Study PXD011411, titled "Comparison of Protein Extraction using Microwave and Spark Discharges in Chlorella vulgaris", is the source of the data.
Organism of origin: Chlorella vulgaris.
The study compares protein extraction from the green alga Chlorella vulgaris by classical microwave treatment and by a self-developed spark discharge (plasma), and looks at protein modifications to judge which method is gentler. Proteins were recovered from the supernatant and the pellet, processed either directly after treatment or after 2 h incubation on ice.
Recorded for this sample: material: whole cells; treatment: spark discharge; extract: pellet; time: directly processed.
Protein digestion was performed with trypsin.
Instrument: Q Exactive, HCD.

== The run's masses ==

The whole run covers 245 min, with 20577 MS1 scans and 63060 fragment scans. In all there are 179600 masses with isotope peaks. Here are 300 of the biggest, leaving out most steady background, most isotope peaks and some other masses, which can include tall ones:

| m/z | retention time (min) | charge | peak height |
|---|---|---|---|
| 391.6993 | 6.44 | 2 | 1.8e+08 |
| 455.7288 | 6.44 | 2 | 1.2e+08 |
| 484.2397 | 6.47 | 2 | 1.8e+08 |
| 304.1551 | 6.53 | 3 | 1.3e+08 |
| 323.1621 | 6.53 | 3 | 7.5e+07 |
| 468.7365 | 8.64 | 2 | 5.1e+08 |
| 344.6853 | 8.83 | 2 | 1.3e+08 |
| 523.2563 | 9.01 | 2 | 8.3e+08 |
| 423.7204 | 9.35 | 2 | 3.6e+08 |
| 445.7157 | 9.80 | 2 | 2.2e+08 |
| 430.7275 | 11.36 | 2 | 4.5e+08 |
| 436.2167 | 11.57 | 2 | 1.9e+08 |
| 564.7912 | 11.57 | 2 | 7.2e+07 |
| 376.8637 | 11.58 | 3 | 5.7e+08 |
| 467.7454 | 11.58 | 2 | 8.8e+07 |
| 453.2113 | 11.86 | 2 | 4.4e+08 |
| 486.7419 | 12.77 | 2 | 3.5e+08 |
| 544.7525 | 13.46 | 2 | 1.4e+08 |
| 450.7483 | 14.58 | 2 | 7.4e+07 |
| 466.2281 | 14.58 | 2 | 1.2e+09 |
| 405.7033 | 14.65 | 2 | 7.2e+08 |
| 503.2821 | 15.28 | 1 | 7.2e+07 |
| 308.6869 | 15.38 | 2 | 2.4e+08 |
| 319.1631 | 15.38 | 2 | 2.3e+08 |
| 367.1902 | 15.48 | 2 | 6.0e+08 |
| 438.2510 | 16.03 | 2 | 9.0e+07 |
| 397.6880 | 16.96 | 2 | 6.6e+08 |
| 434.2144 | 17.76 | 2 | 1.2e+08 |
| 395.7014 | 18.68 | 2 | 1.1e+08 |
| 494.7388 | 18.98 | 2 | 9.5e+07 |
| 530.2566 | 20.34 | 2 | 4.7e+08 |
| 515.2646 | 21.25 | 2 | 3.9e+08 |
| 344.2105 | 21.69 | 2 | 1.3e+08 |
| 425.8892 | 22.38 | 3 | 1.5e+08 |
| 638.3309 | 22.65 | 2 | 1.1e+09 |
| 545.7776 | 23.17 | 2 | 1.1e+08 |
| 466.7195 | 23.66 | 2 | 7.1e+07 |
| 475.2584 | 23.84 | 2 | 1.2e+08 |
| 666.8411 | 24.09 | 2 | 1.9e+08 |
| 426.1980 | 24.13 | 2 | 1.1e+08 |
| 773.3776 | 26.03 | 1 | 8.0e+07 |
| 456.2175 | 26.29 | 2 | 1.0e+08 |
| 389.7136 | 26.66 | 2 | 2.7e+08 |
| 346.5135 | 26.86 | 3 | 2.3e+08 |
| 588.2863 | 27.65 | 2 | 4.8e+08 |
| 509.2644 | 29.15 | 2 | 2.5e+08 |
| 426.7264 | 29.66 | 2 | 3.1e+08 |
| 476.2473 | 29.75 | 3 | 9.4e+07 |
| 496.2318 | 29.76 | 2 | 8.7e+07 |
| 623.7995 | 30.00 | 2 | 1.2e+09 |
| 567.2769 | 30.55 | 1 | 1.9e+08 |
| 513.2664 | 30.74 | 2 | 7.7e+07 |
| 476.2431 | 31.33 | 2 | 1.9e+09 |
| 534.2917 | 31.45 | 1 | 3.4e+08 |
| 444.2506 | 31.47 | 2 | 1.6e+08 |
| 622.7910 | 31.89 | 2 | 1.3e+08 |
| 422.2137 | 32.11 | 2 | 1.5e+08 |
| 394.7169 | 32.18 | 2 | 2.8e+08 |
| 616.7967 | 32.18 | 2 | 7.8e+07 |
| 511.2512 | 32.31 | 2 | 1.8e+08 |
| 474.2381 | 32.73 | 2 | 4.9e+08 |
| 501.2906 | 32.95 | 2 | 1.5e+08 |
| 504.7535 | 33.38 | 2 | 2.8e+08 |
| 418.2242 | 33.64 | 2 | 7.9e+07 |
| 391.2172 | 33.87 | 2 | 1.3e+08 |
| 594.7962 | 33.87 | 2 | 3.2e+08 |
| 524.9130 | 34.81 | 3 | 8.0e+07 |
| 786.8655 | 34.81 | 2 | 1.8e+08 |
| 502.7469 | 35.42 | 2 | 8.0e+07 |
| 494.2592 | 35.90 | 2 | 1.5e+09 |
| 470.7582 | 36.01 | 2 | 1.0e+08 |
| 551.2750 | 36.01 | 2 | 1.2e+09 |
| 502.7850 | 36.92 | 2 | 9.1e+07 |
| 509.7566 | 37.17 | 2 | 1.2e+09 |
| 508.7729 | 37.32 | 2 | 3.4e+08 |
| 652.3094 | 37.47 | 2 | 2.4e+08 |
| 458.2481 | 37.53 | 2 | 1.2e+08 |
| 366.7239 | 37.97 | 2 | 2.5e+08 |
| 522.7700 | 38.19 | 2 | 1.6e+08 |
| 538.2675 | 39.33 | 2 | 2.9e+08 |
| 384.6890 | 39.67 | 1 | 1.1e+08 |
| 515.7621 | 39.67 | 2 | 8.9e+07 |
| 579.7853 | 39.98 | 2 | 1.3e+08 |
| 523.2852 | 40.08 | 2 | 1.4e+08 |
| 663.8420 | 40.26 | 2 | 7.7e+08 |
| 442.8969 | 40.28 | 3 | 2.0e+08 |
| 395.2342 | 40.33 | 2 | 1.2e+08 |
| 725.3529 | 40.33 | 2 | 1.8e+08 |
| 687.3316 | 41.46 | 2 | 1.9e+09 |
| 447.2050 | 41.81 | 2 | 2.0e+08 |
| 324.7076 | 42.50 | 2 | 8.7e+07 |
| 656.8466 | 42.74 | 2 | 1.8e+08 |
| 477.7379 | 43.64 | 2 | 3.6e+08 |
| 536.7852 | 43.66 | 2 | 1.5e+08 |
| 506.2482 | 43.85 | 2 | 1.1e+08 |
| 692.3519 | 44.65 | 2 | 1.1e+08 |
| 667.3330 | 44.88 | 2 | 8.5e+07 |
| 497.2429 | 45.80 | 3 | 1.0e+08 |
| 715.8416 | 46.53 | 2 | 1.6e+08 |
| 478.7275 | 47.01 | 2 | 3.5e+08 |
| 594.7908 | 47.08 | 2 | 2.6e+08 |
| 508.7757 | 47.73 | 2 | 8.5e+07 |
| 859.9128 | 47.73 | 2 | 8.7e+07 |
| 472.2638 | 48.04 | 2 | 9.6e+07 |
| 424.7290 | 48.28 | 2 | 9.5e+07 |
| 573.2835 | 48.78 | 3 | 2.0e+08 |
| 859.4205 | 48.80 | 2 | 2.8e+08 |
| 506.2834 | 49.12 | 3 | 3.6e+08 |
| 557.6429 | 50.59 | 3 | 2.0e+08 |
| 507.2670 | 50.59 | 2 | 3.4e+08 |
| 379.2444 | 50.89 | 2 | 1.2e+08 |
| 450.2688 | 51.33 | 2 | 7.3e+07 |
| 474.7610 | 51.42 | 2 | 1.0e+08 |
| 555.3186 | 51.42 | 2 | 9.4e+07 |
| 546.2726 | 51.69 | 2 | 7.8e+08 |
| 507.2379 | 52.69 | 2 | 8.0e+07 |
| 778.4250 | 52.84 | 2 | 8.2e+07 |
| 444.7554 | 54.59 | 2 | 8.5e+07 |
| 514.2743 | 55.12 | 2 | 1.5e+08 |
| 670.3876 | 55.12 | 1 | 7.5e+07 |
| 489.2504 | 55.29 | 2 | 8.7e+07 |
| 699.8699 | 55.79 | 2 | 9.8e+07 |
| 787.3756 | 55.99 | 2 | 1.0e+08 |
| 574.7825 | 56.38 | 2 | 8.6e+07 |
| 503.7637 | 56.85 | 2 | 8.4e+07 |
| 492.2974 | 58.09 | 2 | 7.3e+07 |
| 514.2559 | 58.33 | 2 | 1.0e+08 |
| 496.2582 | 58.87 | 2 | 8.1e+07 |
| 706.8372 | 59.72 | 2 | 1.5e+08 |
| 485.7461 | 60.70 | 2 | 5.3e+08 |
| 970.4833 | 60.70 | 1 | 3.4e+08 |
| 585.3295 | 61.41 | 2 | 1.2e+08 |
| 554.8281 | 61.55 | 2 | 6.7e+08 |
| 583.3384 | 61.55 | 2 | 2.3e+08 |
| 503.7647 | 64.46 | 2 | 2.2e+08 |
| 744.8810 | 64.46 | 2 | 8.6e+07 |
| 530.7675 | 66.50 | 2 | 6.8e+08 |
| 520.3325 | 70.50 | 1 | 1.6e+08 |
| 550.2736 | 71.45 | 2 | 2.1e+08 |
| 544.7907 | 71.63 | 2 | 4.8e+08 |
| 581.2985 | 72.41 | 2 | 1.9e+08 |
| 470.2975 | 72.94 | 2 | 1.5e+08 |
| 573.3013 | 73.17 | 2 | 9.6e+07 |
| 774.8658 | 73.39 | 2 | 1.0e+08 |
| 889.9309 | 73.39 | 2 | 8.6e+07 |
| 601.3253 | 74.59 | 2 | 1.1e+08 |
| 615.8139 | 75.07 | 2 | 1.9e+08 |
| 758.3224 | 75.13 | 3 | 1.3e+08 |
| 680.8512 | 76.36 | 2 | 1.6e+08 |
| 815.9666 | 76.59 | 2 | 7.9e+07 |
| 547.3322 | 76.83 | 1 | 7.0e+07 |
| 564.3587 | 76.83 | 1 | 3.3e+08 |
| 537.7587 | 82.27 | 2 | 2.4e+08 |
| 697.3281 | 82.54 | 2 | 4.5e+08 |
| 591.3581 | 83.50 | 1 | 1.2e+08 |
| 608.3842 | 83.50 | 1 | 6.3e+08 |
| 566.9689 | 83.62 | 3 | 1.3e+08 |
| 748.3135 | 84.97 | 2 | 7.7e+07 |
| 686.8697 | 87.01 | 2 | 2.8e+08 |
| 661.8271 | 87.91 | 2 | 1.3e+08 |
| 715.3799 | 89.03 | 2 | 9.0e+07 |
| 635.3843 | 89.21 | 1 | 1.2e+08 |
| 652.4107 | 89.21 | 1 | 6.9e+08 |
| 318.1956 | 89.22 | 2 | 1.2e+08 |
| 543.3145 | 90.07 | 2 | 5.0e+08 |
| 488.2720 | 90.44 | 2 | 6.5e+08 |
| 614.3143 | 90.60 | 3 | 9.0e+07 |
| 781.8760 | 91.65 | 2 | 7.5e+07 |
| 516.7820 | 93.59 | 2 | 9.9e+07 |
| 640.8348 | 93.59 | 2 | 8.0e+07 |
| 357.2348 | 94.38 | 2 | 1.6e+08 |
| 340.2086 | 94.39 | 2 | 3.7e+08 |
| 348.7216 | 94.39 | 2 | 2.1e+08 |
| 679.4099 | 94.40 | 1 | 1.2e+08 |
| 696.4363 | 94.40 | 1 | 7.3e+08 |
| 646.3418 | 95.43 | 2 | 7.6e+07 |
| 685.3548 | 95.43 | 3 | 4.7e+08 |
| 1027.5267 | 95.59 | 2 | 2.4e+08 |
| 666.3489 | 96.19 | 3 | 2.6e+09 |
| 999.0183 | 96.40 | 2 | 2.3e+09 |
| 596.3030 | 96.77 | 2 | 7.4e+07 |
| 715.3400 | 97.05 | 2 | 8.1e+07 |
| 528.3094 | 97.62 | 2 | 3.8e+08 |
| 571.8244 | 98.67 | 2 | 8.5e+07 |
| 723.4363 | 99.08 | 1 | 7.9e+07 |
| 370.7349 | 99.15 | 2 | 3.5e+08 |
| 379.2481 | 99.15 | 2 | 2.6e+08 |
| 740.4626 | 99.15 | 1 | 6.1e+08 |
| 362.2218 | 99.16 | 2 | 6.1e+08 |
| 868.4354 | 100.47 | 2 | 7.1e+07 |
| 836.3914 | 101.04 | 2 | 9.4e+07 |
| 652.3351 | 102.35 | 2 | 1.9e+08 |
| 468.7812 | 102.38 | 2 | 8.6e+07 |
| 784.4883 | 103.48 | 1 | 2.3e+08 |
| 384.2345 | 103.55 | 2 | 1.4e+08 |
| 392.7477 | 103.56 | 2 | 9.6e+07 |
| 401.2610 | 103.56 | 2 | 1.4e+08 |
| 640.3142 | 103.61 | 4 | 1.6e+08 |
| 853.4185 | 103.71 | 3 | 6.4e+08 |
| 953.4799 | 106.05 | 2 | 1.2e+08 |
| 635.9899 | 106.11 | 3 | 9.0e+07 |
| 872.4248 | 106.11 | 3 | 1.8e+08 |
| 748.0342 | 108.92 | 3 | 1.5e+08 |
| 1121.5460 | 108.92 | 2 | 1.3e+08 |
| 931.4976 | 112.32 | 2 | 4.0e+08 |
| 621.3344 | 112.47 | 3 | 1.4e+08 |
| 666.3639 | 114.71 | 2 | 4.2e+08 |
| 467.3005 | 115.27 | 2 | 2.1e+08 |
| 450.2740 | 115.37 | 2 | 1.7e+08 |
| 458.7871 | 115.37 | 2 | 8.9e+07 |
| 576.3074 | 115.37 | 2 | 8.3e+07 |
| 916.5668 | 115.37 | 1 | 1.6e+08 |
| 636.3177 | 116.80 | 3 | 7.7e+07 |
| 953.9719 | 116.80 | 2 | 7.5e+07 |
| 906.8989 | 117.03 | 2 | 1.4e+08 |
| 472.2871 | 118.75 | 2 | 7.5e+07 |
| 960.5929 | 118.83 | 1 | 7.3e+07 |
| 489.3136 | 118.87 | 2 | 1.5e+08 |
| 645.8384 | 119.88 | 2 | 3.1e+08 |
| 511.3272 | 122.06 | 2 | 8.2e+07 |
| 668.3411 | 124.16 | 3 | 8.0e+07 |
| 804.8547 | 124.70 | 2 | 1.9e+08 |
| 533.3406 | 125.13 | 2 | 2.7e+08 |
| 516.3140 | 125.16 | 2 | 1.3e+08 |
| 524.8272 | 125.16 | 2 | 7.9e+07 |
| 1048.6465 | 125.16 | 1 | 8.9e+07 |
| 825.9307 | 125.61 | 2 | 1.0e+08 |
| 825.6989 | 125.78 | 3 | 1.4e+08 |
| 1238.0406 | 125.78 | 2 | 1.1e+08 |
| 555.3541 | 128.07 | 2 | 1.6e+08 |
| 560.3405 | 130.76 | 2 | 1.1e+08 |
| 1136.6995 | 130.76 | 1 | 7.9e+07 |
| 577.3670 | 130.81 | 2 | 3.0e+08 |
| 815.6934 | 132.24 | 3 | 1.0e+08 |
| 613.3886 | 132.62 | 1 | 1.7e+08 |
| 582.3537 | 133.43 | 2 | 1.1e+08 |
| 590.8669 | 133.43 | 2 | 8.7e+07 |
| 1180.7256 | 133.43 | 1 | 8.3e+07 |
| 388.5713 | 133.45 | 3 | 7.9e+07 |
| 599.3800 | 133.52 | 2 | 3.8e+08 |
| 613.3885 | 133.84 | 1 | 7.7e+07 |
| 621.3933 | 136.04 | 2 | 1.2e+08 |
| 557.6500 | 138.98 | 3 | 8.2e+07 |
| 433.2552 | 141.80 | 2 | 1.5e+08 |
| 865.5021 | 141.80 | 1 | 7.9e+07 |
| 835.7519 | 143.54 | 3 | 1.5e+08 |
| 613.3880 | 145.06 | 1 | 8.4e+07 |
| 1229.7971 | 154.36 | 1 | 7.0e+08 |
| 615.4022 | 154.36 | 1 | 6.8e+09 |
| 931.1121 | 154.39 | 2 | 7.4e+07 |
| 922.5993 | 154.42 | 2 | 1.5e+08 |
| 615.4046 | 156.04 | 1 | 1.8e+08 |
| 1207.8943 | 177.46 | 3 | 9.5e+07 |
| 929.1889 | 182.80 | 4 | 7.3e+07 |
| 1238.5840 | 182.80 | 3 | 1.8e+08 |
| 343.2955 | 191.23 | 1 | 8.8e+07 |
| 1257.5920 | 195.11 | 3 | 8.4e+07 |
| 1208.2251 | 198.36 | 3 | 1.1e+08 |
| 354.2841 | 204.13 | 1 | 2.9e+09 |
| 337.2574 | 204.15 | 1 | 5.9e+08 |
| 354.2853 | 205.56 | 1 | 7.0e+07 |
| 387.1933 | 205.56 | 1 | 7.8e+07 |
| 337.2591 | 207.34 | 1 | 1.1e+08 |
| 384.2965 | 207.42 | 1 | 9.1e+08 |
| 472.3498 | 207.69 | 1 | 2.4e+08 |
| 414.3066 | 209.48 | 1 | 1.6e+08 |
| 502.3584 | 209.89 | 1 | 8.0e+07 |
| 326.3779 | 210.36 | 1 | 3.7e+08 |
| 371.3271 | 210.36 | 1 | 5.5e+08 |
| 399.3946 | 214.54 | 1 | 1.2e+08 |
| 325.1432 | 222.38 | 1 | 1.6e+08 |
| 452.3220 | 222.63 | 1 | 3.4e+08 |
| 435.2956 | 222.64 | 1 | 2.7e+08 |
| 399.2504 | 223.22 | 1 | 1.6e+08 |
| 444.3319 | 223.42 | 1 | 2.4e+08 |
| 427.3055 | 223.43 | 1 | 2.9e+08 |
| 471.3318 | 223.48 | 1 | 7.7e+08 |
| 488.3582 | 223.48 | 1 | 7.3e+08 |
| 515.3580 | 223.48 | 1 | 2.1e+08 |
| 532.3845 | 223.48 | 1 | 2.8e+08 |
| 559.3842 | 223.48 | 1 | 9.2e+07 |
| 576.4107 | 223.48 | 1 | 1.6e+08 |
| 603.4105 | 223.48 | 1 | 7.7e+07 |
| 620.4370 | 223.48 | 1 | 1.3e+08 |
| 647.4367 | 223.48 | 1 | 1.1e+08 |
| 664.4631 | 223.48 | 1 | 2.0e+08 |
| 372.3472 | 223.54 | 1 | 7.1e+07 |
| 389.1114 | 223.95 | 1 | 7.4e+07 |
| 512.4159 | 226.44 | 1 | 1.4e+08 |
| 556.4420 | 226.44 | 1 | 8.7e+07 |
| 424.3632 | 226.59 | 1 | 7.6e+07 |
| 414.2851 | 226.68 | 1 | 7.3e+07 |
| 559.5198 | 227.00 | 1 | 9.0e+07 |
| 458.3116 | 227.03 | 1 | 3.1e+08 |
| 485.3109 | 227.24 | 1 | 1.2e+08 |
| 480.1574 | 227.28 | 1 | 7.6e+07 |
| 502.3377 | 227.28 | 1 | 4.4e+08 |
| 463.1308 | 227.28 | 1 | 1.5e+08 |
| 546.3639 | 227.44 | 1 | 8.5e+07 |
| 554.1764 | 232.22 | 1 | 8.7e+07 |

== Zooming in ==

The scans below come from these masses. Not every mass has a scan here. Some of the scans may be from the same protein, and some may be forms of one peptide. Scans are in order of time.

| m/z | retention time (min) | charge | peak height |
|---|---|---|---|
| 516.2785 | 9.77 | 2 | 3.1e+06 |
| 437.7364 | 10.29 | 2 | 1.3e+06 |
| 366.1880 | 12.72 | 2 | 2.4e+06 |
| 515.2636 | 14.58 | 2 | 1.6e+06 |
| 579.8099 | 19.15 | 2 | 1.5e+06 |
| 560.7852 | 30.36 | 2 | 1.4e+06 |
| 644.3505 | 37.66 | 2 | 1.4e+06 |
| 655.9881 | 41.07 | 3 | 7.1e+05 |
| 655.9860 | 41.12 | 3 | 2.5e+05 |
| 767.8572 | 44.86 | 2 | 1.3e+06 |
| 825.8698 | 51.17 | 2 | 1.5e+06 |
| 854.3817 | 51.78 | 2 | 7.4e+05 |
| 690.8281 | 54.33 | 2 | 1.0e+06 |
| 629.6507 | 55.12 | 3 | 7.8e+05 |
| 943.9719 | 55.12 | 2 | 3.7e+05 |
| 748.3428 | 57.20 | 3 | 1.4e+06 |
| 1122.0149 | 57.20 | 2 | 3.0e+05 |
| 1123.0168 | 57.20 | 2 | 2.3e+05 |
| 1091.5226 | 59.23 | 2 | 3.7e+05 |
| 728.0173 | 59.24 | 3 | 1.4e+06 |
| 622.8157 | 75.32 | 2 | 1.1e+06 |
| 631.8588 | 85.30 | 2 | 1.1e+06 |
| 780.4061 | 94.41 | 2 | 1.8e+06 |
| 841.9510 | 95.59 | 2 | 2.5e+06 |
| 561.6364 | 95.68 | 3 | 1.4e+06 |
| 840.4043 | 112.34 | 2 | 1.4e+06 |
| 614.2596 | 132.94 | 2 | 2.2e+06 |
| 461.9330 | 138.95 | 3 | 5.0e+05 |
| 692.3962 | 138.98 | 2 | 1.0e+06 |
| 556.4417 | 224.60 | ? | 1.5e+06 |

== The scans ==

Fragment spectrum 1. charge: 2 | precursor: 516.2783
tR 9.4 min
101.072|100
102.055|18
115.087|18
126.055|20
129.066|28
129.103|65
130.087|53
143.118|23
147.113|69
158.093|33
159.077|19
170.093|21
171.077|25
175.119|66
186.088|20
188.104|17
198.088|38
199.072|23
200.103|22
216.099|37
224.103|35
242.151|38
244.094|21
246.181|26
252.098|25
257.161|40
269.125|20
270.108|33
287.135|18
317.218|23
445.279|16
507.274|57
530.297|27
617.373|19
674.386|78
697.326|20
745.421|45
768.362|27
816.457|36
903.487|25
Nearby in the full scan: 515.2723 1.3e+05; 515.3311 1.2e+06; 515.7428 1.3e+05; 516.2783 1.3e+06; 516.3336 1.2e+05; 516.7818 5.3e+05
Possible sequences:
1) QSAAGTAQAVK (0.99)
What each peak is:
101.072 a1
129.066 int. AG
129.103 y1-H2O
130.087 y1-NH3
147.113 y1
159.077 int. SA
188.104 a2
198.088 b2-H2O
199.072 b2-NH3
200.103 int. AQ
216.099 b2
246.181 y2
269.125 b3-H2O
270.108 b3-NH3
287.135 b3
317.218 y3
445.279 y4
507.274 parent-H2O++
674.386 y7
697.326 b8-H2O
745.421 y8
768.362 b9-H2O
816.457 y9
903.487 y10

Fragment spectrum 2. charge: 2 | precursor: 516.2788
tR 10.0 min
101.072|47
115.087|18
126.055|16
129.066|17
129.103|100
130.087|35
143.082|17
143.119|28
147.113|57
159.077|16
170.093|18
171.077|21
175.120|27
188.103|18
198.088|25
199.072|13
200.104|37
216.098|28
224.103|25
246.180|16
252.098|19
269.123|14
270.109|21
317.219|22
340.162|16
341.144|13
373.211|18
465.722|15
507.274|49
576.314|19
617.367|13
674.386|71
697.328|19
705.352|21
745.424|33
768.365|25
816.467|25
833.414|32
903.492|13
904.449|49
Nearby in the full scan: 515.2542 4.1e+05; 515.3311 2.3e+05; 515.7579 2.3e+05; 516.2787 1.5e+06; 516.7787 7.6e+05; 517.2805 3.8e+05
The same precursor as scan 1. Recurring here: scan 1's b2, y1, y2, y3, y7, y8, y9 and y10.
Possible sequences:
1) QSAAGTAQAVK (0.99)
What each peak is:
101.072 a1
115.087 int. AA-CO
129.066 int. AG
129.103 y1-H2O
130.087 y1-NH3
143.082 int. AA
147.113 y1
159.077 int. SA
188.103 a2
198.088 b2-H2O
199.072 b2-NH3
200.104 int. AQ
216.098 b2
246.180 y2
269.123 b3-H2O
270.109 b3-NH3
317.219 y3
340.162 b4-H2O
341.144 b4-NH3
373.211 y8++
507.274 parent-H2O++
617.367 y6
674.386 y7
697.328 b8-H2O
745.424 y8
768.365 b9-H2O
816.467 y9
903.492 y10

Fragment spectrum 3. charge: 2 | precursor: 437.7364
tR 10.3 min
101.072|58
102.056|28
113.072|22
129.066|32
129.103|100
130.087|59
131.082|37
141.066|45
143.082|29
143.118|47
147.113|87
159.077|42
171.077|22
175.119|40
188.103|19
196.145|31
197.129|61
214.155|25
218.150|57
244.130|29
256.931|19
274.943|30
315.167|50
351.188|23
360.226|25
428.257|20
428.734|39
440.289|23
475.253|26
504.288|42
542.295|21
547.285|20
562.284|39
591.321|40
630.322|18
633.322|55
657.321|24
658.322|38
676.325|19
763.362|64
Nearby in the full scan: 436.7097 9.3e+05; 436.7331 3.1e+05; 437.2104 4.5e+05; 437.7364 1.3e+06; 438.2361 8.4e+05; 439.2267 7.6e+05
Possible sequences:
1) QLASDAAAK (0.95)
What each peak is:
101.072 a1
129.103 y1-H2O
130.087 y1-NH3
147.113 y1
214.155 a2
218.150 y2
360.226 y4
428.734 parent-H2O++
475.253 y5
562.284 y6
633.322 y7
657.321 b7

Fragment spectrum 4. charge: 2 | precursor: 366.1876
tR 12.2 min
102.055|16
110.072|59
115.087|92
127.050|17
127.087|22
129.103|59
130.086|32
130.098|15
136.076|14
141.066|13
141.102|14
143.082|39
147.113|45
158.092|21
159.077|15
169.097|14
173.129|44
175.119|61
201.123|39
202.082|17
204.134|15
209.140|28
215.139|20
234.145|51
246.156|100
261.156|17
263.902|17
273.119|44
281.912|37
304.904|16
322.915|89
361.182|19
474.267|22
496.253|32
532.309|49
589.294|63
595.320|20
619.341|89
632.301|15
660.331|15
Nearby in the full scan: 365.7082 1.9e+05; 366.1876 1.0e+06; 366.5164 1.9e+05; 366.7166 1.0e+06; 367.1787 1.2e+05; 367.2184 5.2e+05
Possible sequences:
1) AADLDAR (0.65)
2) AADIDAR (0.35)
The I/L forms fit the peaks equally well.
What each peak is (best match):
115.087 a2
143.082 b2
158.092 y1-NH3
175.119 y1
246.156 y2
361.182 y3
474.267 y4
589.294 y5
660.331 y6

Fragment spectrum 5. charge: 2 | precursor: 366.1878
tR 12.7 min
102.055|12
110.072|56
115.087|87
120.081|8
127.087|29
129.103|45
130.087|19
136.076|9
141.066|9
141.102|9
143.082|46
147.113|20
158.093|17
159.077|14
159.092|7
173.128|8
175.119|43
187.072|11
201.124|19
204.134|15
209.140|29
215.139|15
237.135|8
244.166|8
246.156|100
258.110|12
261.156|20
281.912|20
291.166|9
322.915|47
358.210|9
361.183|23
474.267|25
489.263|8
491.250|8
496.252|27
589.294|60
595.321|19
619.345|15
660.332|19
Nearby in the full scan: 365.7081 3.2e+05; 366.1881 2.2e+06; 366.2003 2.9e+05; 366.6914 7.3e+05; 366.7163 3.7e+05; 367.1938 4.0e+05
Possible sequences:
1) AADLDAR (0.65)
2) AADIDAR (0.35)
The I/L forms fit the peaks equally well.
What each peak is (best match):
115.087 a2
143.082 b2
158.093 y1-NH3
159.077 int. AD-CO
175.119 y1
187.072 int. AD
246.156 y2
258.110 b3
361.183 y3
474.267 y4
589.294 y5
660.332 y6

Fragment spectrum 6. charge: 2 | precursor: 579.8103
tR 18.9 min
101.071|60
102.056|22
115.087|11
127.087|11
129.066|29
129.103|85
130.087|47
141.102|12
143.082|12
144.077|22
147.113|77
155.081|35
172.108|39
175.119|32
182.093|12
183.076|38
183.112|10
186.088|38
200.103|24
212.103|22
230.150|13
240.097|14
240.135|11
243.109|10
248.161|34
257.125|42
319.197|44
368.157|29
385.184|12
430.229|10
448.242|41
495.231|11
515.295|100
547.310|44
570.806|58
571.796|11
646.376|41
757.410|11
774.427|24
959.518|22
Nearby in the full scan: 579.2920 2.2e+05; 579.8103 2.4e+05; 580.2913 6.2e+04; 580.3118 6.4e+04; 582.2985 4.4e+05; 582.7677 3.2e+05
Possible sequences:
1) QAGQQVVEATK (0.99)
What each peak is:
101.071 a1
102.056 immonium E
129.066 int. AG
129.103 y1-H2O
130.087 y1-NH3
147.113 y1
172.108 a2
182.093 b2-H2O
183.076 b2-NH3
186.088 int. GQ
200.103 b2
230.150 y2-H2O
240.097 b3-NH3
248.161 y2
257.125 b3
319.197 y3
368.157 b4-NH3
385.184 b4
430.229 y4-H2O
448.242 y4
495.231 b5-H2O
547.310 y5
570.806 parent-H2O++
646.376 y6
757.410 y7-NH3
959.518 y9

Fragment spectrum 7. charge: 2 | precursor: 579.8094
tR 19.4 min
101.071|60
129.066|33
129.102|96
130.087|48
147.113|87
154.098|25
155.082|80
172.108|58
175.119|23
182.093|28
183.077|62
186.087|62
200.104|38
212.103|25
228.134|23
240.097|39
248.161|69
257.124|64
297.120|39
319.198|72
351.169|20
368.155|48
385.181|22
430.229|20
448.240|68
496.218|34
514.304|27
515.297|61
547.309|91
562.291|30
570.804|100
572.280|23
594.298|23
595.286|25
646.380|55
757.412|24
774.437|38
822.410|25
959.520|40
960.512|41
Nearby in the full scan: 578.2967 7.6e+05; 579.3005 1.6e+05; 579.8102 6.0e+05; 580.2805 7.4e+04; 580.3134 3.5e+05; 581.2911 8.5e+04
The same precursor as scan 6. Shared peaks include that scan's b4, y1, y2, y3, y4, y5, y6 and y9.
Possible sequences:
1) QAGQQVVEATK (0.99)
What each peak is:
101.071 a1
129.066 int. AG
129.102 y1-H2O
130.087 y1-NH3
147.113 y1
172.108 a2
182.093 b2-H2O
183.077 b2-NH3
186.087 int. GQ
200.104 b2
228.134 int. QV
240.097 b3-NH3
248.161 y2
257.124 b3
319.198 y3
368.155 b4-NH3
385.181 b4
430.229 y4-H2O
448.240 y4
496.218 b5-NH3
547.309 y5
570.804 parent-H2O++
594.298 b6-H2O
595.286 b6-NH3
646.380 y6
757.412 y7-NH3
774.437 y7
822.410 b8-H2O
959.520 y9

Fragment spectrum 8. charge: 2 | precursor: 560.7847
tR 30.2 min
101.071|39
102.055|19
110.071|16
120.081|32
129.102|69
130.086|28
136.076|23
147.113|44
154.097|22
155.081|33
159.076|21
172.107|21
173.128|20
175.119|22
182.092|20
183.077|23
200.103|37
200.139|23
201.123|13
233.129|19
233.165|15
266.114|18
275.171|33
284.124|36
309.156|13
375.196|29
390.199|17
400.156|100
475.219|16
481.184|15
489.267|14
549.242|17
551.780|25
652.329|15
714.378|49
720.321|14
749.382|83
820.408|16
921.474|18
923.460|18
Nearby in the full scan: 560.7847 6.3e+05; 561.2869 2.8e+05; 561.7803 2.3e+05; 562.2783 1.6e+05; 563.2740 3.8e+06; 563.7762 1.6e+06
Possible sequences:
1) QATAPYVDGAK (0.99)
What each peak is:
101.071 a1
129.102 y1-H2O
130.086 y1-NH3
136.076 immonium Y
147.113 y1
172.107 a2
182.092 b2-H2O
183.077 b2-NH3
200.103 b2
200.139 y2-H2O
201.123 y2-NH3
275.171 y3
284.124 b3-NH3
375.196 y7++
390.199 y4
475.219 int. PYVD
489.267 y5
551.780 parent-H2O++
652.329 y6
749.382 y7
921.474 y9

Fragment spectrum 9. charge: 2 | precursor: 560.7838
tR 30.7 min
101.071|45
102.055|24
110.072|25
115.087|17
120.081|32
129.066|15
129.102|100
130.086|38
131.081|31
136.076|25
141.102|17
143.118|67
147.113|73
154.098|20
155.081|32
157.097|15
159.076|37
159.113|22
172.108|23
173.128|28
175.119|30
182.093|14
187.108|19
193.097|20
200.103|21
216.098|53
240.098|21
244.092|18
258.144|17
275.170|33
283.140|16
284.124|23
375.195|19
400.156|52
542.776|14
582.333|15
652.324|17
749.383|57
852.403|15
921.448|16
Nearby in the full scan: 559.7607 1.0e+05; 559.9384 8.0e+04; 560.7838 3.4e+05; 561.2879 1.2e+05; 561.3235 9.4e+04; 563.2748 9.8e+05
Same precursor as scan 8. Shared peaks include that scan's b2, y1, y3, y6, y7 and y7++.
Possible sequences:
1) QATAPYVDGAK (0.99)
What each peak is:
101.071 a1
129.102 y1-H2O
130.086 y1-NH3
136.076 immonium Y
147.113 y1
172.108 a2
182.093 b2-H2O
200.103 b2
244.092 int. DGA
258.144 y3-NH3
275.170 y3
283.140 b3-H2O
284.124 b3-NH3
375.195 y7++
652.324 y6
749.383 y7

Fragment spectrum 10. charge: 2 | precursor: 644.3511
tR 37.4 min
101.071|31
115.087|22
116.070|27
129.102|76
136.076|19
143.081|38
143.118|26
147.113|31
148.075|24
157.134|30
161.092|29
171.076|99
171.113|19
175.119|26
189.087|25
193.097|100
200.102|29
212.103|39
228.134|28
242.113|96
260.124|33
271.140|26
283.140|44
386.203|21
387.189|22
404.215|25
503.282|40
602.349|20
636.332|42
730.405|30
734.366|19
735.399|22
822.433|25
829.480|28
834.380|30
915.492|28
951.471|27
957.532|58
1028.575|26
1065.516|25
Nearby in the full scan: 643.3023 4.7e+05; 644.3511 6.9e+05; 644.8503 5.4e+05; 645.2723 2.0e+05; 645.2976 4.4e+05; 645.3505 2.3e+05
Possible sequences:
1) STAAGAVQVVQEK (0.99)
What each peak is:
101.071 immonium Q
115.087 int. AA-CO
129.102 y1-H2O
143.081 int. AA
143.118 int. AV-CO
147.113 y1
161.092 a2
171.076 b2-H2O
171.113 int. AV
189.087 b2
200.102 int. AAG
228.134 int. VQ
242.113 b3-H2O
260.124 b3
271.140 int. AAGA
386.203 y3-H2O
387.189 y3-NH3
404.215 y3
503.282 y4
602.349 y5
730.405 y6
829.480 y7
957.532 y9
1028.575 y10

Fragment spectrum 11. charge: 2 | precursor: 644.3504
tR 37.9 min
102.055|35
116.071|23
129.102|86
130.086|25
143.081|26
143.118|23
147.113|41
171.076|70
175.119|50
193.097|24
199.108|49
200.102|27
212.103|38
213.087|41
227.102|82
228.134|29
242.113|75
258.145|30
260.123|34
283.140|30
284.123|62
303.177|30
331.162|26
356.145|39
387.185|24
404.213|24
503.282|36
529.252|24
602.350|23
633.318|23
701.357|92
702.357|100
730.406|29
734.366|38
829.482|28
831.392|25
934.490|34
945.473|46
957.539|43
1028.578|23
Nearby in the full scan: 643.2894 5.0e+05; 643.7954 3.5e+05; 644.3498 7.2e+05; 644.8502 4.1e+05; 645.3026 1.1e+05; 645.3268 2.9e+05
The same precursor as scan 10. Recurring here: scan 10's y1, y3, y4, y5, y6, y7, y9 and y10.
Possible sequences:
1) STAAGAVQVVQEK (0.99)
What each peak is:
102.055 immonium E
129.102 y1-H2O
130.086 y1-NH3
147.113 y1
171.076 b2-H2O
200.102 int. AAG
228.134 int. GAV
242.113 b3-H2O
258.145 y2-H2O
260.123 b3
331.162 b4
387.185 y3-NH3
404.213 y3
503.282 y4
602.350 y5
730.406 y6
829.482 y7
957.539 y9
1028.578 y10

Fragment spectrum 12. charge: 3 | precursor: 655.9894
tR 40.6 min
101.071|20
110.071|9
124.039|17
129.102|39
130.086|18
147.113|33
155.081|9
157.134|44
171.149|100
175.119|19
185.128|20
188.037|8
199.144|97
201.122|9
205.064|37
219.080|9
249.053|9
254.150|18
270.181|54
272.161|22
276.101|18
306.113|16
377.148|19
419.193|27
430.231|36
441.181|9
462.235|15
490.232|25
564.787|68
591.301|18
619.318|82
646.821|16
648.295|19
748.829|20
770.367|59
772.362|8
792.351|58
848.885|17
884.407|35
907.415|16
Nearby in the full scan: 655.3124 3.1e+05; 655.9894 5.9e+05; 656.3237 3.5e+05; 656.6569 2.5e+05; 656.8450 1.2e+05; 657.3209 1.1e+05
Possible sequences:
1) VVAISSNSAETHPQDGPEK (0.99)
What each peak is:
101.071 immonium Q
110.071 immonium H
129.102 y1-H2O
130.086 y1-NH3
147.113 y1
155.081 int. GP
157.134 int. AI-CO
171.149 a2
185.128 int. AI
199.144 b2
201.122 int. IS
254.150 int. AIS-H2O
270.181 b3
272.161 int. AIS
430.231 y4
648.295 y12++
748.829 y14++
770.367 y7
792.351 y15++
848.885 y16++
884.407 y17++
907.415 y8

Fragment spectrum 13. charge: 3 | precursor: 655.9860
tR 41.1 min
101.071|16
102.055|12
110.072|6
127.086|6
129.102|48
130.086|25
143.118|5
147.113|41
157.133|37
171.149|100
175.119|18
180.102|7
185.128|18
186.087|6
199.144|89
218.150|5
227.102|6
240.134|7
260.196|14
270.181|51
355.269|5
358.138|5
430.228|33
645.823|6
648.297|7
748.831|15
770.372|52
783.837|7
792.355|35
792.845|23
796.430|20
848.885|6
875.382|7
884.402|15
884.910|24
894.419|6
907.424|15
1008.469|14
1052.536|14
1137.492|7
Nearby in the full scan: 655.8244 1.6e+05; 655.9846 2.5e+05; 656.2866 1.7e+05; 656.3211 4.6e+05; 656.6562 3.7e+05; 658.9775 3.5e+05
Same precursor as scan 12. The peaks in common include that scan's y4, y7, y8, y12++, y14++, y15++, y16++ and y17++.
Possible sequences:
1) VVAISSNSAETHPQDGPEK (0.99)
What each peak is:
101.071 immonium Q
102.055 immonium E
110.072 immonium H
129.102 y1-H2O
130.086 y1-NH3
147.113 y1
157.133 int. AI-CO
171.149 a2
185.128 int. AI
199.144 b2
227.102 int. PE
270.181 b3
430.228 y4
648.297 y12++
748.831 y14++
770.372 y7
783.837 y15-NH3++
792.355 y15++
848.885 y16++
884.402 y17++
884.910 y17++ iso1
907.424 y8
1008.469 y9

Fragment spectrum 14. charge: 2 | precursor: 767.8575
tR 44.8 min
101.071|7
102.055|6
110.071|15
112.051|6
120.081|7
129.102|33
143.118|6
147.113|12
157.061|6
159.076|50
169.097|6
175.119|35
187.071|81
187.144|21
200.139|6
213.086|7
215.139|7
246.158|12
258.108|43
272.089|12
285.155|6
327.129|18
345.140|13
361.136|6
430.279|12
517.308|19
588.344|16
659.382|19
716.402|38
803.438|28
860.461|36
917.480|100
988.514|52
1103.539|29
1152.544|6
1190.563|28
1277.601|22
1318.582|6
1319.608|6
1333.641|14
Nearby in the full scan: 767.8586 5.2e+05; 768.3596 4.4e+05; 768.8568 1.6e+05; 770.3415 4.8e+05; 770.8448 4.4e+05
Possible sequences:
1) DAASSDAGGSGAASALAR (0.99)
What each peak is:
159.076 a2
175.119 y1
187.071 b2
246.158 y2
258.108 b3
327.129 b4-H2O
345.140 b4
361.136 int. ASSD
430.279 y4
517.308 y5
588.344 y6
659.382 y7
716.402 y8
803.438 y9
860.461 y10
917.480 y11
988.514 y12
1103.539 y13
1190.563 y14
1277.601 y15

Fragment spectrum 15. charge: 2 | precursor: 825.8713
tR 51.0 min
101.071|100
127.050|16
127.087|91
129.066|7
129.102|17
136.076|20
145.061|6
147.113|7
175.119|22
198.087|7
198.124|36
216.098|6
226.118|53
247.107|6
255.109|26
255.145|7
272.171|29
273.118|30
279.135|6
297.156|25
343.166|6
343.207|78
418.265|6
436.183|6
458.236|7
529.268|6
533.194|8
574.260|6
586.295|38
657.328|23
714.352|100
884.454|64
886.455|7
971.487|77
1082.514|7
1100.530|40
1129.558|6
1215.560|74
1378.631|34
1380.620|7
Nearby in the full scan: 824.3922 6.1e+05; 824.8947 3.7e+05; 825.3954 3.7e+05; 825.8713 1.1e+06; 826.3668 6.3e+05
Possible sequences:
1) GSQYDESGLGAGADAPR (0.99)
What each peak is:
101.071 immonium Q
127.050 b2-H2O
129.066 int. GA
136.076 immonium Y
145.061 b2
175.119 y1
198.087 int. SQ-H2O
216.098 int. SQ
255.109 b3-H2O
255.145 y2-NH3
272.171 y2
273.118 b3
343.207 y3
436.183 b4
458.236 y4
529.268 y5
533.194 b5-H2O
586.295 y6
657.328 y7
714.352 y8
884.454 y10
971.487 y11
1082.514 y12-H2O
1100.530 y12
1215.560 y13
1378.631 y14

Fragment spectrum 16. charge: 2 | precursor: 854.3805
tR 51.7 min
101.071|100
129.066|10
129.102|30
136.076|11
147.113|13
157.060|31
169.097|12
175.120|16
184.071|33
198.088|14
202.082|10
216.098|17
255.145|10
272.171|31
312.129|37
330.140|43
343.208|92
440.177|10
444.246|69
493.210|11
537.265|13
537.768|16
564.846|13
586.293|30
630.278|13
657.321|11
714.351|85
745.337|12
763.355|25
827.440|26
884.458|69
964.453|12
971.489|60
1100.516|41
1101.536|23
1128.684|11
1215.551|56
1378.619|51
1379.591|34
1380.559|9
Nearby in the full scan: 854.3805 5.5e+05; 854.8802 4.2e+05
Relative to scan 15, the neutral mass is about 57.02 Da heavier. Shared peaks include scan 15's y2, y3, y6, y8, y10, y11, y13 and y14. Shifted by that mass: scan 15's b2 to 202.082, b3 to 330.140.
Possible sequences:
1) (+57.02)-GSQYDESGLGAGADAPR (0.70)
What each peak is:
101.071 immonium Q
129.066 int. GA
136.076 immonium Y
169.097 int. AP
175.120 y1
184.071 b2-H2O
198.088 int. SQ-H2O
202.082 b2
216.098 int. SQ
255.145 y2-NH3
272.171 y2
312.129 b3-H2O
330.140 b3
343.208 y3
586.293 y6
714.351 y8
745.337 y15-NH3++
827.440 y9
884.458 y10
971.489 y11
1215.551 y13
1378.619 y14

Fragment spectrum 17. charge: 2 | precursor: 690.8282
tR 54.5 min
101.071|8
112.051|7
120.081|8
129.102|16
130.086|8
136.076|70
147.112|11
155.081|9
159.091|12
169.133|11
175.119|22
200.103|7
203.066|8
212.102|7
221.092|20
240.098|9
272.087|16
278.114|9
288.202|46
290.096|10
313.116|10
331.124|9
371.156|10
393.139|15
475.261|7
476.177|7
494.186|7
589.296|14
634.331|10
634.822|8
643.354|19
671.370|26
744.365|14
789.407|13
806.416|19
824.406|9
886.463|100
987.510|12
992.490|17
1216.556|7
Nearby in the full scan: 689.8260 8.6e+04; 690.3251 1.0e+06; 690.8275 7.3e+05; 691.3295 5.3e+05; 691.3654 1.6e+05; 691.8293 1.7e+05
Possible sequences:
1) YGGDTPVTGEDLR at M+1 (0.99)
What each peak is:
136.076 immonium Y
175.119 y1
221.092 b2
278.114 b3
288.202 y2
331.124 int. GGDT
371.156 int. GDTP
393.139 b4
476.177 b5-H2O
494.186 b5
589.296 y5
789.407 y7
886.463 y8
987.510 y9

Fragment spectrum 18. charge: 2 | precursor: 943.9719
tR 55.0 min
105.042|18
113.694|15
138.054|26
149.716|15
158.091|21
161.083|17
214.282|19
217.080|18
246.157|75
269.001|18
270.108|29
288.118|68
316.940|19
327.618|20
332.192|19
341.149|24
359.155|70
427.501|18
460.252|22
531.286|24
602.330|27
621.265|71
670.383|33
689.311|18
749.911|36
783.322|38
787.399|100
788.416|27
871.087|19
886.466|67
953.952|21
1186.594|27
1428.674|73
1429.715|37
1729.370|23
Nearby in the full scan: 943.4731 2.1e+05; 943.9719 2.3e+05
Possible sequences:
1) ASEAVGNATQAVGQAAQNAK at M+1 (0.55)
2) ASEAVGN(+0.98)ATQAVGQAAQNAK (0.35)
The extra dalton could be deamidation or an isotope peak.
What each peak is (best match):
217.080 int. SE
270.108 b3-H2O
288.118 b3
332.192 y3
341.149 b4-H2O
359.155 b4
460.252 y4
531.286 y5
602.330 y6
787.399 y8
886.466 y9
1186.594 y12

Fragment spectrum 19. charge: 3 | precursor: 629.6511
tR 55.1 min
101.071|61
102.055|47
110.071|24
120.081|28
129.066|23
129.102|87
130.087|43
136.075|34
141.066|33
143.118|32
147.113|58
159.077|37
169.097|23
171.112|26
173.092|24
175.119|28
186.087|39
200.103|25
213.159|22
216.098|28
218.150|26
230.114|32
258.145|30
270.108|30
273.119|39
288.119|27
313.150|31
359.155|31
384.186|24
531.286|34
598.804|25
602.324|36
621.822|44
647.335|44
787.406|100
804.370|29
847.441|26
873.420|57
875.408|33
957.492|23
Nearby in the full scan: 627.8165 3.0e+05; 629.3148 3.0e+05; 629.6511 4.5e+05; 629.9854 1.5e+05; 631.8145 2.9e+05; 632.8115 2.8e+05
Possible sequences:
1) ASEAVGNATQAVGQAAQNAK at M+1 (0.90)
What each peak is:
101.071 immonium Q
102.055 immonium E
129.102 y1-H2O
130.087 y1-NH3
141.066 b2-H2O
147.113 y1
159.077 b2
218.150 y2
270.108 b3-H2O
288.119 b3
359.155 b4
531.286 y5
602.324 y6
787.406 y8

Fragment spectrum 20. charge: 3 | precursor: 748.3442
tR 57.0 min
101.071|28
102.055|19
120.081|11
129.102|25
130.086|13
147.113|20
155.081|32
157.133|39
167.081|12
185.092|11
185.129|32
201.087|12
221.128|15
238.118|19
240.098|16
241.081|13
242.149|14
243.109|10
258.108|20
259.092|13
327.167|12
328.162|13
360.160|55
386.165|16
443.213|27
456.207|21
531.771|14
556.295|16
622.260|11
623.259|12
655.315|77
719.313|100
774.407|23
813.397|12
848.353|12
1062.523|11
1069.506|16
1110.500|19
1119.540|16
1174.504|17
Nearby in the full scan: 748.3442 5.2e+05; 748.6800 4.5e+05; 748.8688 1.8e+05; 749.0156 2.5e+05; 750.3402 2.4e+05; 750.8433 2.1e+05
Possible sequences:
1) AIEEIQEQQPSAAEPGGEM(+15.99)GR (0.90)
What each peak is:
101.071 immonium Q
102.055 immonium E
157.133 a2
185.129 b2
327.167 int. PSAA
328.162 y7-CH4SO++
360.160 y7++
386.165 int. QEQ
443.213 b4
456.207 int. PSAAE
556.295 b5
622.260 y6
655.315 y7-CH4SO
719.313 y7
813.397 b7
848.353 y8
1069.506 b9
1174.504 y12

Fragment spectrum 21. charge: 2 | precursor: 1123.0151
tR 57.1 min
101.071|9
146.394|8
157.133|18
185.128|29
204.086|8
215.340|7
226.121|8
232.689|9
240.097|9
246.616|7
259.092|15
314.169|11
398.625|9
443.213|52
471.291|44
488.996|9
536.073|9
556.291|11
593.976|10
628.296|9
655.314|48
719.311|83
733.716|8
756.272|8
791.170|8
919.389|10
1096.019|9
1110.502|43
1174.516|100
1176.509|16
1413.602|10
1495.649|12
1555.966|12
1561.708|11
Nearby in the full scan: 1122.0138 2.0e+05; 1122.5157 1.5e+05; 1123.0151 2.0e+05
Possible sequences:
1) AIEEIQEQQPSAAEPGGEM(+15.99)GR at M+2 (0.70)
2) AIEEIQEQQPSAAEP(+15.99)GGEMGR at M+2 (0.15)
Same sequence; the site is what is uncertain.
What each peak is (best match):
101.071 immonium Q
157.133 a2
185.128 b2
259.092 int. EE
314.169 b3
443.213 b4
556.291 b5
655.314 y7-CH4SO
719.311 y7
919.389 y9
1174.516 y12
1413.602 y14-NH3

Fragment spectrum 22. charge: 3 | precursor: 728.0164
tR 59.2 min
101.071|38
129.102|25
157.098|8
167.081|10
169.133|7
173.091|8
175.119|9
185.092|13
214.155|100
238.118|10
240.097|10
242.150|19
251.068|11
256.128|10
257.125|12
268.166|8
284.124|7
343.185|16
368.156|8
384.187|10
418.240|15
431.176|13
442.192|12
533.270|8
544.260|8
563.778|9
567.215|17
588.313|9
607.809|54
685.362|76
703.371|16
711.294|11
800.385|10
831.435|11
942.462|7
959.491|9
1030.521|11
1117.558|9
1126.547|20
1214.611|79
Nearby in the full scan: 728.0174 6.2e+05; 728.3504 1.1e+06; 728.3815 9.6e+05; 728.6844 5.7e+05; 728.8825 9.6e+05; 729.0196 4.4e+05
Possible sequences:
1) ATEEIQQQQPSAADPGGELGR (0.90)
What each peak is:
101.071 immonium Q
173.091 b2
175.119 y1
238.118 int. PSA-H2O
256.128 int. PSA
284.124 b3-H2O
343.185 y7++
384.187 int. QPSA
431.176 b4
442.192 int. PSAAD
544.260 b5
563.778 y12++
588.313 y6
685.362 y7
800.385 b7
942.462 y10
1126.547 y12

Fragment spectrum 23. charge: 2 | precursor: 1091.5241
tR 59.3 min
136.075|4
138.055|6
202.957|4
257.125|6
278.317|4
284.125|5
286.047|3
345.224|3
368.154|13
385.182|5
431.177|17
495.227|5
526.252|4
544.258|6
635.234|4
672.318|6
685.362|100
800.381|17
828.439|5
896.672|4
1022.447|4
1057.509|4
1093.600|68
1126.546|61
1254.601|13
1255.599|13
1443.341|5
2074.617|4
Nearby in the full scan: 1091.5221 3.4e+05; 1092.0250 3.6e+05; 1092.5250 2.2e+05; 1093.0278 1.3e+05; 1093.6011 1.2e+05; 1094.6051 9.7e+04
The same neutral mass as scan 22, in a different charge state and at about the same time. Shared peaks include scan 22's b4, b5, b7, y7 and y12.
Possible sequences:
1) ATEEIQQQQPSAADPGGELGR (0.90)
What each peak is:
257.125 int. QQ
284.125 b3-H2O
345.224 y3
385.182 int. QQQ
431.177 b4
526.252 b5-H2O
544.258 b5
672.318 b6
685.362 y7
800.381 b7
1126.546 y12
1254.601 y13
1255.599 y13 iso1

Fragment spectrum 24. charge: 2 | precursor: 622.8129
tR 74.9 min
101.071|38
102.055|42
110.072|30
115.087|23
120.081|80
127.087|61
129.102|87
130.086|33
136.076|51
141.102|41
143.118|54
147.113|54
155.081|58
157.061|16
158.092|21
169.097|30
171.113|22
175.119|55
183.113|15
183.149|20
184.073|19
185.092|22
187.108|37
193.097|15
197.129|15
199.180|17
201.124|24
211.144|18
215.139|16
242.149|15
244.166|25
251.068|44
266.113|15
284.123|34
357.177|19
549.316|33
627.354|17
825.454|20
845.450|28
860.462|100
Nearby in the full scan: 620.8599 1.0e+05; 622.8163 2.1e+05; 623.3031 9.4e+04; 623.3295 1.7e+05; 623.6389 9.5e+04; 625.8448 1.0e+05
Possible sequences:
1) GPETPVDGGFLR (0.90)
What each peak is:
102.055 immonium E
120.081 immonium F
127.087 a2
155.081 b2
158.092 y1-NH3
175.119 y1
266.113 b3-H2O
284.123 b3
549.316 y5
860.462 y8

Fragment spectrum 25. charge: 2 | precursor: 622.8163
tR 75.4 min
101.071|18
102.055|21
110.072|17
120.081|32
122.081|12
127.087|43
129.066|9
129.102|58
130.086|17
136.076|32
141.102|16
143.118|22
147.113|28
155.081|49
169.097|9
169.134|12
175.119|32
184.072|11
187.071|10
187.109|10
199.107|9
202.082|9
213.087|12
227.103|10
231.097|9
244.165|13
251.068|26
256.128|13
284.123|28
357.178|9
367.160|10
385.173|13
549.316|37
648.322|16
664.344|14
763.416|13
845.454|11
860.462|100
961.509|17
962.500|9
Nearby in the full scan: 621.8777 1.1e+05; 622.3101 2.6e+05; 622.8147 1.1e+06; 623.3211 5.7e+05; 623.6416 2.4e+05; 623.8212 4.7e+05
Same precursor as scan 24. Recurring here: scan 24's b2, b3, y1, y5 and y8.
Possible sequences:
1) GPETPVDGGFLR (0.99)
What each peak is:
102.055 immonium E
120.081 immonium F
127.087 a2
155.081 b2
175.119 y1
199.107 int. TP
213.087 int. ET-H2O
227.103 int. PE
231.097 int. ET
256.128 a3
284.123 b3
357.178 a4
367.160 b4-H2O
385.173 b4
549.316 y5
664.344 y6
763.416 y7
860.462 y8
961.509 y9

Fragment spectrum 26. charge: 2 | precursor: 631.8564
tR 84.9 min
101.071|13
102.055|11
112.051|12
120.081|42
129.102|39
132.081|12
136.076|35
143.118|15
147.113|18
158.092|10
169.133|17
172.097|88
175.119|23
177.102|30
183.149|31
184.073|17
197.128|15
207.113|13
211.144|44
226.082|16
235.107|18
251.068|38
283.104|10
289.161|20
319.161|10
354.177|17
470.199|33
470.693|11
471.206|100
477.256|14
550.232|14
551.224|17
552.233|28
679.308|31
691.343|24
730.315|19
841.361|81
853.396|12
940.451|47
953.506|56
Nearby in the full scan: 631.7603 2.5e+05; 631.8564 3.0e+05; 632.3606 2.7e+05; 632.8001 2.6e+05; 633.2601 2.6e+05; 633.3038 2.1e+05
Possible sequences:
1) LPVPDELAGPVR (0.90)
What each peak is:
102.055 immonium E
158.092 y1-NH3
175.119 y1
183.149 a2
211.144 b2
477.256 y9++
953.506 y9

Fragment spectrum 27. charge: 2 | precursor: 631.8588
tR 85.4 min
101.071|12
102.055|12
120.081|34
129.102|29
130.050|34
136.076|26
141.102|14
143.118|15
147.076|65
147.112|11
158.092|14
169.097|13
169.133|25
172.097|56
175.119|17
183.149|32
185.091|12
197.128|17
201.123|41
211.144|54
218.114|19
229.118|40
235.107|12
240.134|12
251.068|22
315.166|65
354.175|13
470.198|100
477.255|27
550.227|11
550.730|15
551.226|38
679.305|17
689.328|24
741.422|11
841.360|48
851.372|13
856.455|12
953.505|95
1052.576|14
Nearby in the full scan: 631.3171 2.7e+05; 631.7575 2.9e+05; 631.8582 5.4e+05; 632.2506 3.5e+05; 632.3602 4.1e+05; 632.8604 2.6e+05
The same precursor as scan 26. Recurring here: that scan's b2, y1, y9 and y9++.
Possible sequences:
1) LPVPDELAGPVR (0.90)
What each peak is:
102.055 immonium E
158.092 y1-NH3
175.119 y1
183.149 a2
211.144 b2
477.255 y9++
741.422 y7
856.455 y8
953.505 y9
1052.576 y10

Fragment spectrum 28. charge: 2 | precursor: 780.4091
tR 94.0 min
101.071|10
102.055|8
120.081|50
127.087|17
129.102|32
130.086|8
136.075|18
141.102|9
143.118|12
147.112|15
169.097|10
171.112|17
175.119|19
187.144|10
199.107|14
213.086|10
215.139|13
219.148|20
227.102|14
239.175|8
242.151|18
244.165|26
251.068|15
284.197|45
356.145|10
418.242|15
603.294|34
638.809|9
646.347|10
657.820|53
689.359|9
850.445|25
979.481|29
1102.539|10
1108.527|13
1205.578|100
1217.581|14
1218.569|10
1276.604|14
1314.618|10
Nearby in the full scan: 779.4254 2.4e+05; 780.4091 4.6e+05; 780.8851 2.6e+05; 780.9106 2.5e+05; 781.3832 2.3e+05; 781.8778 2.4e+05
Possible sequences:
1) LGIAPEEGFVEGVSR (0.99)
What each peak is:
102.055 immonium E
120.081 immonium F
141.102 int. AP-CO
143.118 a2
169.097 int. AP
171.112 b2
175.119 y1
199.107 int. PE-CO
227.102 int. PE
242.151 int. GIA
284.197 b3
356.145 int. PEE
418.242 y4
603.294 y11++
638.809 y12++
646.347 y6
850.445 y8
979.481 y9
1108.527 y10
1205.578 y11
1276.604 y12

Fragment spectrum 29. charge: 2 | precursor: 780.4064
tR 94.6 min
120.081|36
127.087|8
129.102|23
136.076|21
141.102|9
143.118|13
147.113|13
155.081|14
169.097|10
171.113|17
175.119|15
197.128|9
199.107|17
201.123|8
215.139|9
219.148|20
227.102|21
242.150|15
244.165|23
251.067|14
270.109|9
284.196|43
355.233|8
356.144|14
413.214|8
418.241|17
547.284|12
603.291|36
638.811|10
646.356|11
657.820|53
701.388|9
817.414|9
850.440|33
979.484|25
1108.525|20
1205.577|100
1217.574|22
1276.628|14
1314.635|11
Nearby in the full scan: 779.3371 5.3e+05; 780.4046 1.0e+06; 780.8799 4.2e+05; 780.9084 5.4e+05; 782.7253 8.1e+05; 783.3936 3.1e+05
Same precursor as scan 28. Shared peaks include scan 28's y4, y6, y8, y9, y10, y11, y11++ and y12++.
Possible sequences:
1) LGIAPEEGFVEGVSR (0.99)
What each peak is:
120.081 immonium F
141.102 int. AP-CO
143.118 a2
169.097 int. AP
171.113 b2
175.119 y1
199.107 int. PE-CO
227.102 int. PE
242.150 int. GIA
284.196 b3
355.233 b4
356.144 int. PEE
418.241 y4
547.284 y5
603.291 y11++
638.811 y12++
646.356 y6
850.440 y8
979.484 y9
1108.525 y10
1205.577 y11

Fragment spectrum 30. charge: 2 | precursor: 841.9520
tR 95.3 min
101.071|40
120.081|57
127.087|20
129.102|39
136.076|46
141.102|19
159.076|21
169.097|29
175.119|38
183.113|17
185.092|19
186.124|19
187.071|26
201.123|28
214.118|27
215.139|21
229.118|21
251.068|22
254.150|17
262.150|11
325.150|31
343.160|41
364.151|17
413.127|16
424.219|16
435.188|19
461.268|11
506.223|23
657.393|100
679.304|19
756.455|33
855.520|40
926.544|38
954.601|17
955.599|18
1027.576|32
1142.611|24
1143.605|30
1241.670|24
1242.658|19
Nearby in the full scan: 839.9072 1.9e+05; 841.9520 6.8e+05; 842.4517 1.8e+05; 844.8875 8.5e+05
Possible sequences:
1) DAQGEDLVVVPVSQVK (0.90)
What each peak is:
101.071 immonium Q
129.102 y1-H2O
159.076 a2
187.071 b2
461.268 y4
657.393 y6
756.455 y7
855.520 y8
954.601 y9
955.599 y9 iso1

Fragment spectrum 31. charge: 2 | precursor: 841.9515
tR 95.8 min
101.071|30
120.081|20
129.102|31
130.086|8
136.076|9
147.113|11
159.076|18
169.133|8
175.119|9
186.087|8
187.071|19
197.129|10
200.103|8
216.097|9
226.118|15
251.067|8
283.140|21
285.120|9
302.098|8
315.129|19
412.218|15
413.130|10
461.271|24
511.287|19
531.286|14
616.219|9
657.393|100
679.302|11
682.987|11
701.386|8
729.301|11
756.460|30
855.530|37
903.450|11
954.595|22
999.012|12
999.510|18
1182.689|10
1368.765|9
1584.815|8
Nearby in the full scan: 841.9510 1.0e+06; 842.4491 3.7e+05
Same precursor as scan 30. The peaks in common include that scan's b2, y4, y6, y7, y8 and y9.
Possible sequences:
1) DAQGEDLVVVPVSQVK (0.99)
What each peak is:
101.071 immonium Q
129.102 y1-H2O
130.086 y1-NH3
147.113 y1
159.076 a2
169.133 int. VP-CO
186.087 int. QG
187.071 b2
197.129 int. VP
200.103 int. AQ
216.097 int. SQ
302.098 int. GED
315.129 b3
412.218 int. PVSQ
461.271 y4
511.287 int. PVSQV
616.219 b6
657.393 y6
729.301 b7
756.460 y7
855.530 y8
954.595 y9
1368.765 y13

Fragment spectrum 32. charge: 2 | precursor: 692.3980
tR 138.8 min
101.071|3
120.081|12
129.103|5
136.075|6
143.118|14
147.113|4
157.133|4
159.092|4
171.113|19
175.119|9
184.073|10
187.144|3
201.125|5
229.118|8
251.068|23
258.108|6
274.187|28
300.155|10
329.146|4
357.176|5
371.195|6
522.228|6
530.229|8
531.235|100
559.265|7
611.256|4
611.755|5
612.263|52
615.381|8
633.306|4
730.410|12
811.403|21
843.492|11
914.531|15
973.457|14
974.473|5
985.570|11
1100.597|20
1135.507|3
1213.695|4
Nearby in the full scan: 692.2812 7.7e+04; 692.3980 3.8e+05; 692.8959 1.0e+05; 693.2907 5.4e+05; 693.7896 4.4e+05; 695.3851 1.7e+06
Possible sequences:
1) LGLDAAVVAAAREK (0.85)
What each peak is:
129.103 y1-H2O
143.118 a2
147.113 y1
171.113 b2
843.492 y8
914.531 y9
985.570 y10
1100.597 y11
1213.695 y12

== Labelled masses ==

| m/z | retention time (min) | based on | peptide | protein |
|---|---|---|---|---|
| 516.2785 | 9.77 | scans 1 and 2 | QSAAGTAQAVK | Uncharacterized protein (A0A9D4TGY1) |
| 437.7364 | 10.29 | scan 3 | QLASDAAAK | Uncharacterized protein (A0A9D4TGY1) |
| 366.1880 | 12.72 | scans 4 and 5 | AADLDAR (I or L uncertain) | Uncharacterized protein (A0A9D4TGY1) |
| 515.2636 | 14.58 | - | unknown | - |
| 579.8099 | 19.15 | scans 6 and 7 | QAGQQVVEATK | Uncharacterized protein (A0A9D4TGY1) |
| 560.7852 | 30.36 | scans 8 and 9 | QATAPYVDGAK | Uncharacterized protein (A0A9D4TGY1) |
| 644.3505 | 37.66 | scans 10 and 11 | STAAGAVQVVQEK | Uncharacterized protein (A0A9D4TGY1) |
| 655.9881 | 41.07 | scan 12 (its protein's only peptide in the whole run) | VVAISSNSAETHPQDGPEK | Thioredoxin domain-containing protein (A0A9D4YTZ5) (rests on one peptide) |
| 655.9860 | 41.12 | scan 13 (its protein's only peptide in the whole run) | VVAISSNSAETHPQDGPEK | Thioredoxin domain-containing protein (A0A9D4YTZ5) (rests on one peptide) |
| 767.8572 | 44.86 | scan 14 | DAASSDAGGSGAASALAR | Uncharacterized protein (A0A9D4TFL6) |
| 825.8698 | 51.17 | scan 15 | GSQYDESGLGAGADAPR | Uncharacterized protein (A0A9D4TGY1) |
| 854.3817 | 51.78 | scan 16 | (+57.02)-GSQYDESGLGAGADAPR (uncertain) | Uncharacterized protein (A0A9D4TGY1), if the peptide is right |
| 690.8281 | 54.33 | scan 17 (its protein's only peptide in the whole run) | YGGDTPVTGEDLR at M+1 | Thioredoxin domain-containing protein (A0A9D4YTZ5) (rests on one peptide) |
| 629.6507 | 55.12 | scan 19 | ASEAVGNATQAVGQAAQNAK at M+1 | Uncharacterized protein (A0A9D4TGY1) |
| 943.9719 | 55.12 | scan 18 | ASEAVGNATQAVGQAAQNAK at M+1 (uncertain) | Uncharacterized protein (A0A9D4TGY1) |
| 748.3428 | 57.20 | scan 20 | AIEEIQEQQPSAAEPGGEM(+15.99)GR | Uncharacterized protein (A0A9D4TJ16) |
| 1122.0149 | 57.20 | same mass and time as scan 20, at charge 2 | AIEEIQEQQPSAAEPGGEM(+15.99)GR | Uncharacterized protein (A0A9D4TJ16) |
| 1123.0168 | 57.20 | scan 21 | AIEEIQEQQPSAAEPGGEM(+15.99)GR at M+2 (site uncertain) | Uncharacterized protein (A0A9D4TJ16) |
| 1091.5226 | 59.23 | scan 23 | ATEEIQQQQPSAADPGGELGR | Uncharacterized protein (A0A9D4TJ16) |
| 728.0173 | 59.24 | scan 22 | ATEEIQQQQPSAADPGGELGR | Uncharacterized protein (A0A9D4TJ16) |
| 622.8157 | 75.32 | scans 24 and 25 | GPETPVDGGFLR | Uncharacterized protein (A0A9D4TFL6) |
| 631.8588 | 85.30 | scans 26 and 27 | LPVPDELAGPVR | Uncharacterized protein (A0A9D4TFL6) |
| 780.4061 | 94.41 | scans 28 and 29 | LGIAPEEGFVEGVSR | Uncharacterized protein (A0A9D4TGY1) |
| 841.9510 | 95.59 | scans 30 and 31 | DAQGEDLVVVPVSQVK | Uncharacterized protein (A0A9D4TGY1) |
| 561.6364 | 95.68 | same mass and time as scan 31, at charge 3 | DAQGEDLVVVPVSQVK | Uncharacterized protein (A0A9D4TGY1) |
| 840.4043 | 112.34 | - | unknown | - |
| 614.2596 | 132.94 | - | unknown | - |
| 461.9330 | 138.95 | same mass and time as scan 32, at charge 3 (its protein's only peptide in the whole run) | LGLDAAVVAAAREK | DNA mismatch repair proteins mutS family domain-containing protein (A0A9D4TF84) (rests on one peptide) |
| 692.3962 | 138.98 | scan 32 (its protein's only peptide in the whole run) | LGLDAAVVAAAREK | DNA mismatch repair proteins mutS family domain-containing protein (A0A9D4TF84) (rests on one peptide) |
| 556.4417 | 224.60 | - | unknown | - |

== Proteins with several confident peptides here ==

- Scans 1, 2, 3, 4, 5, 6, 7, 8, 9, 10, 11, 15, 18, 19, 28, 29, 30 and 31: 10 peptides of Uncharacterized protein (D9Q98_008971, A0A9D4TGY1). These scans cover residues 161-177, 216-222, 290-300, 406-418, 428-438, 441-455, 488-498, 539-567 and 592-607 of its 678 residues. Scan 16 may belong here too.
- Scans 12, 13 and 17: 2 peptides of Thioredoxin domain-containing protein (D9Q98_008701, A0A9D4YTZ5). These scans cover residues 133-151 and 208-220 of its 257 residues.
- Scans 14, 24, 25, 26 and 27: 3 peptides of Uncharacterized protein (D9Q98_009833, A0A9D4TFL6). These scans cover residues 196-213, 248-259 and 279-290 of its 291 residues.
- Scans 20, 21, 22 and 23: 2 peptides of Uncharacterized protein (D9Q98_006872, A0A9D4TJ16). These scans cover residues 46-66 and 105-125 of its 409 residues.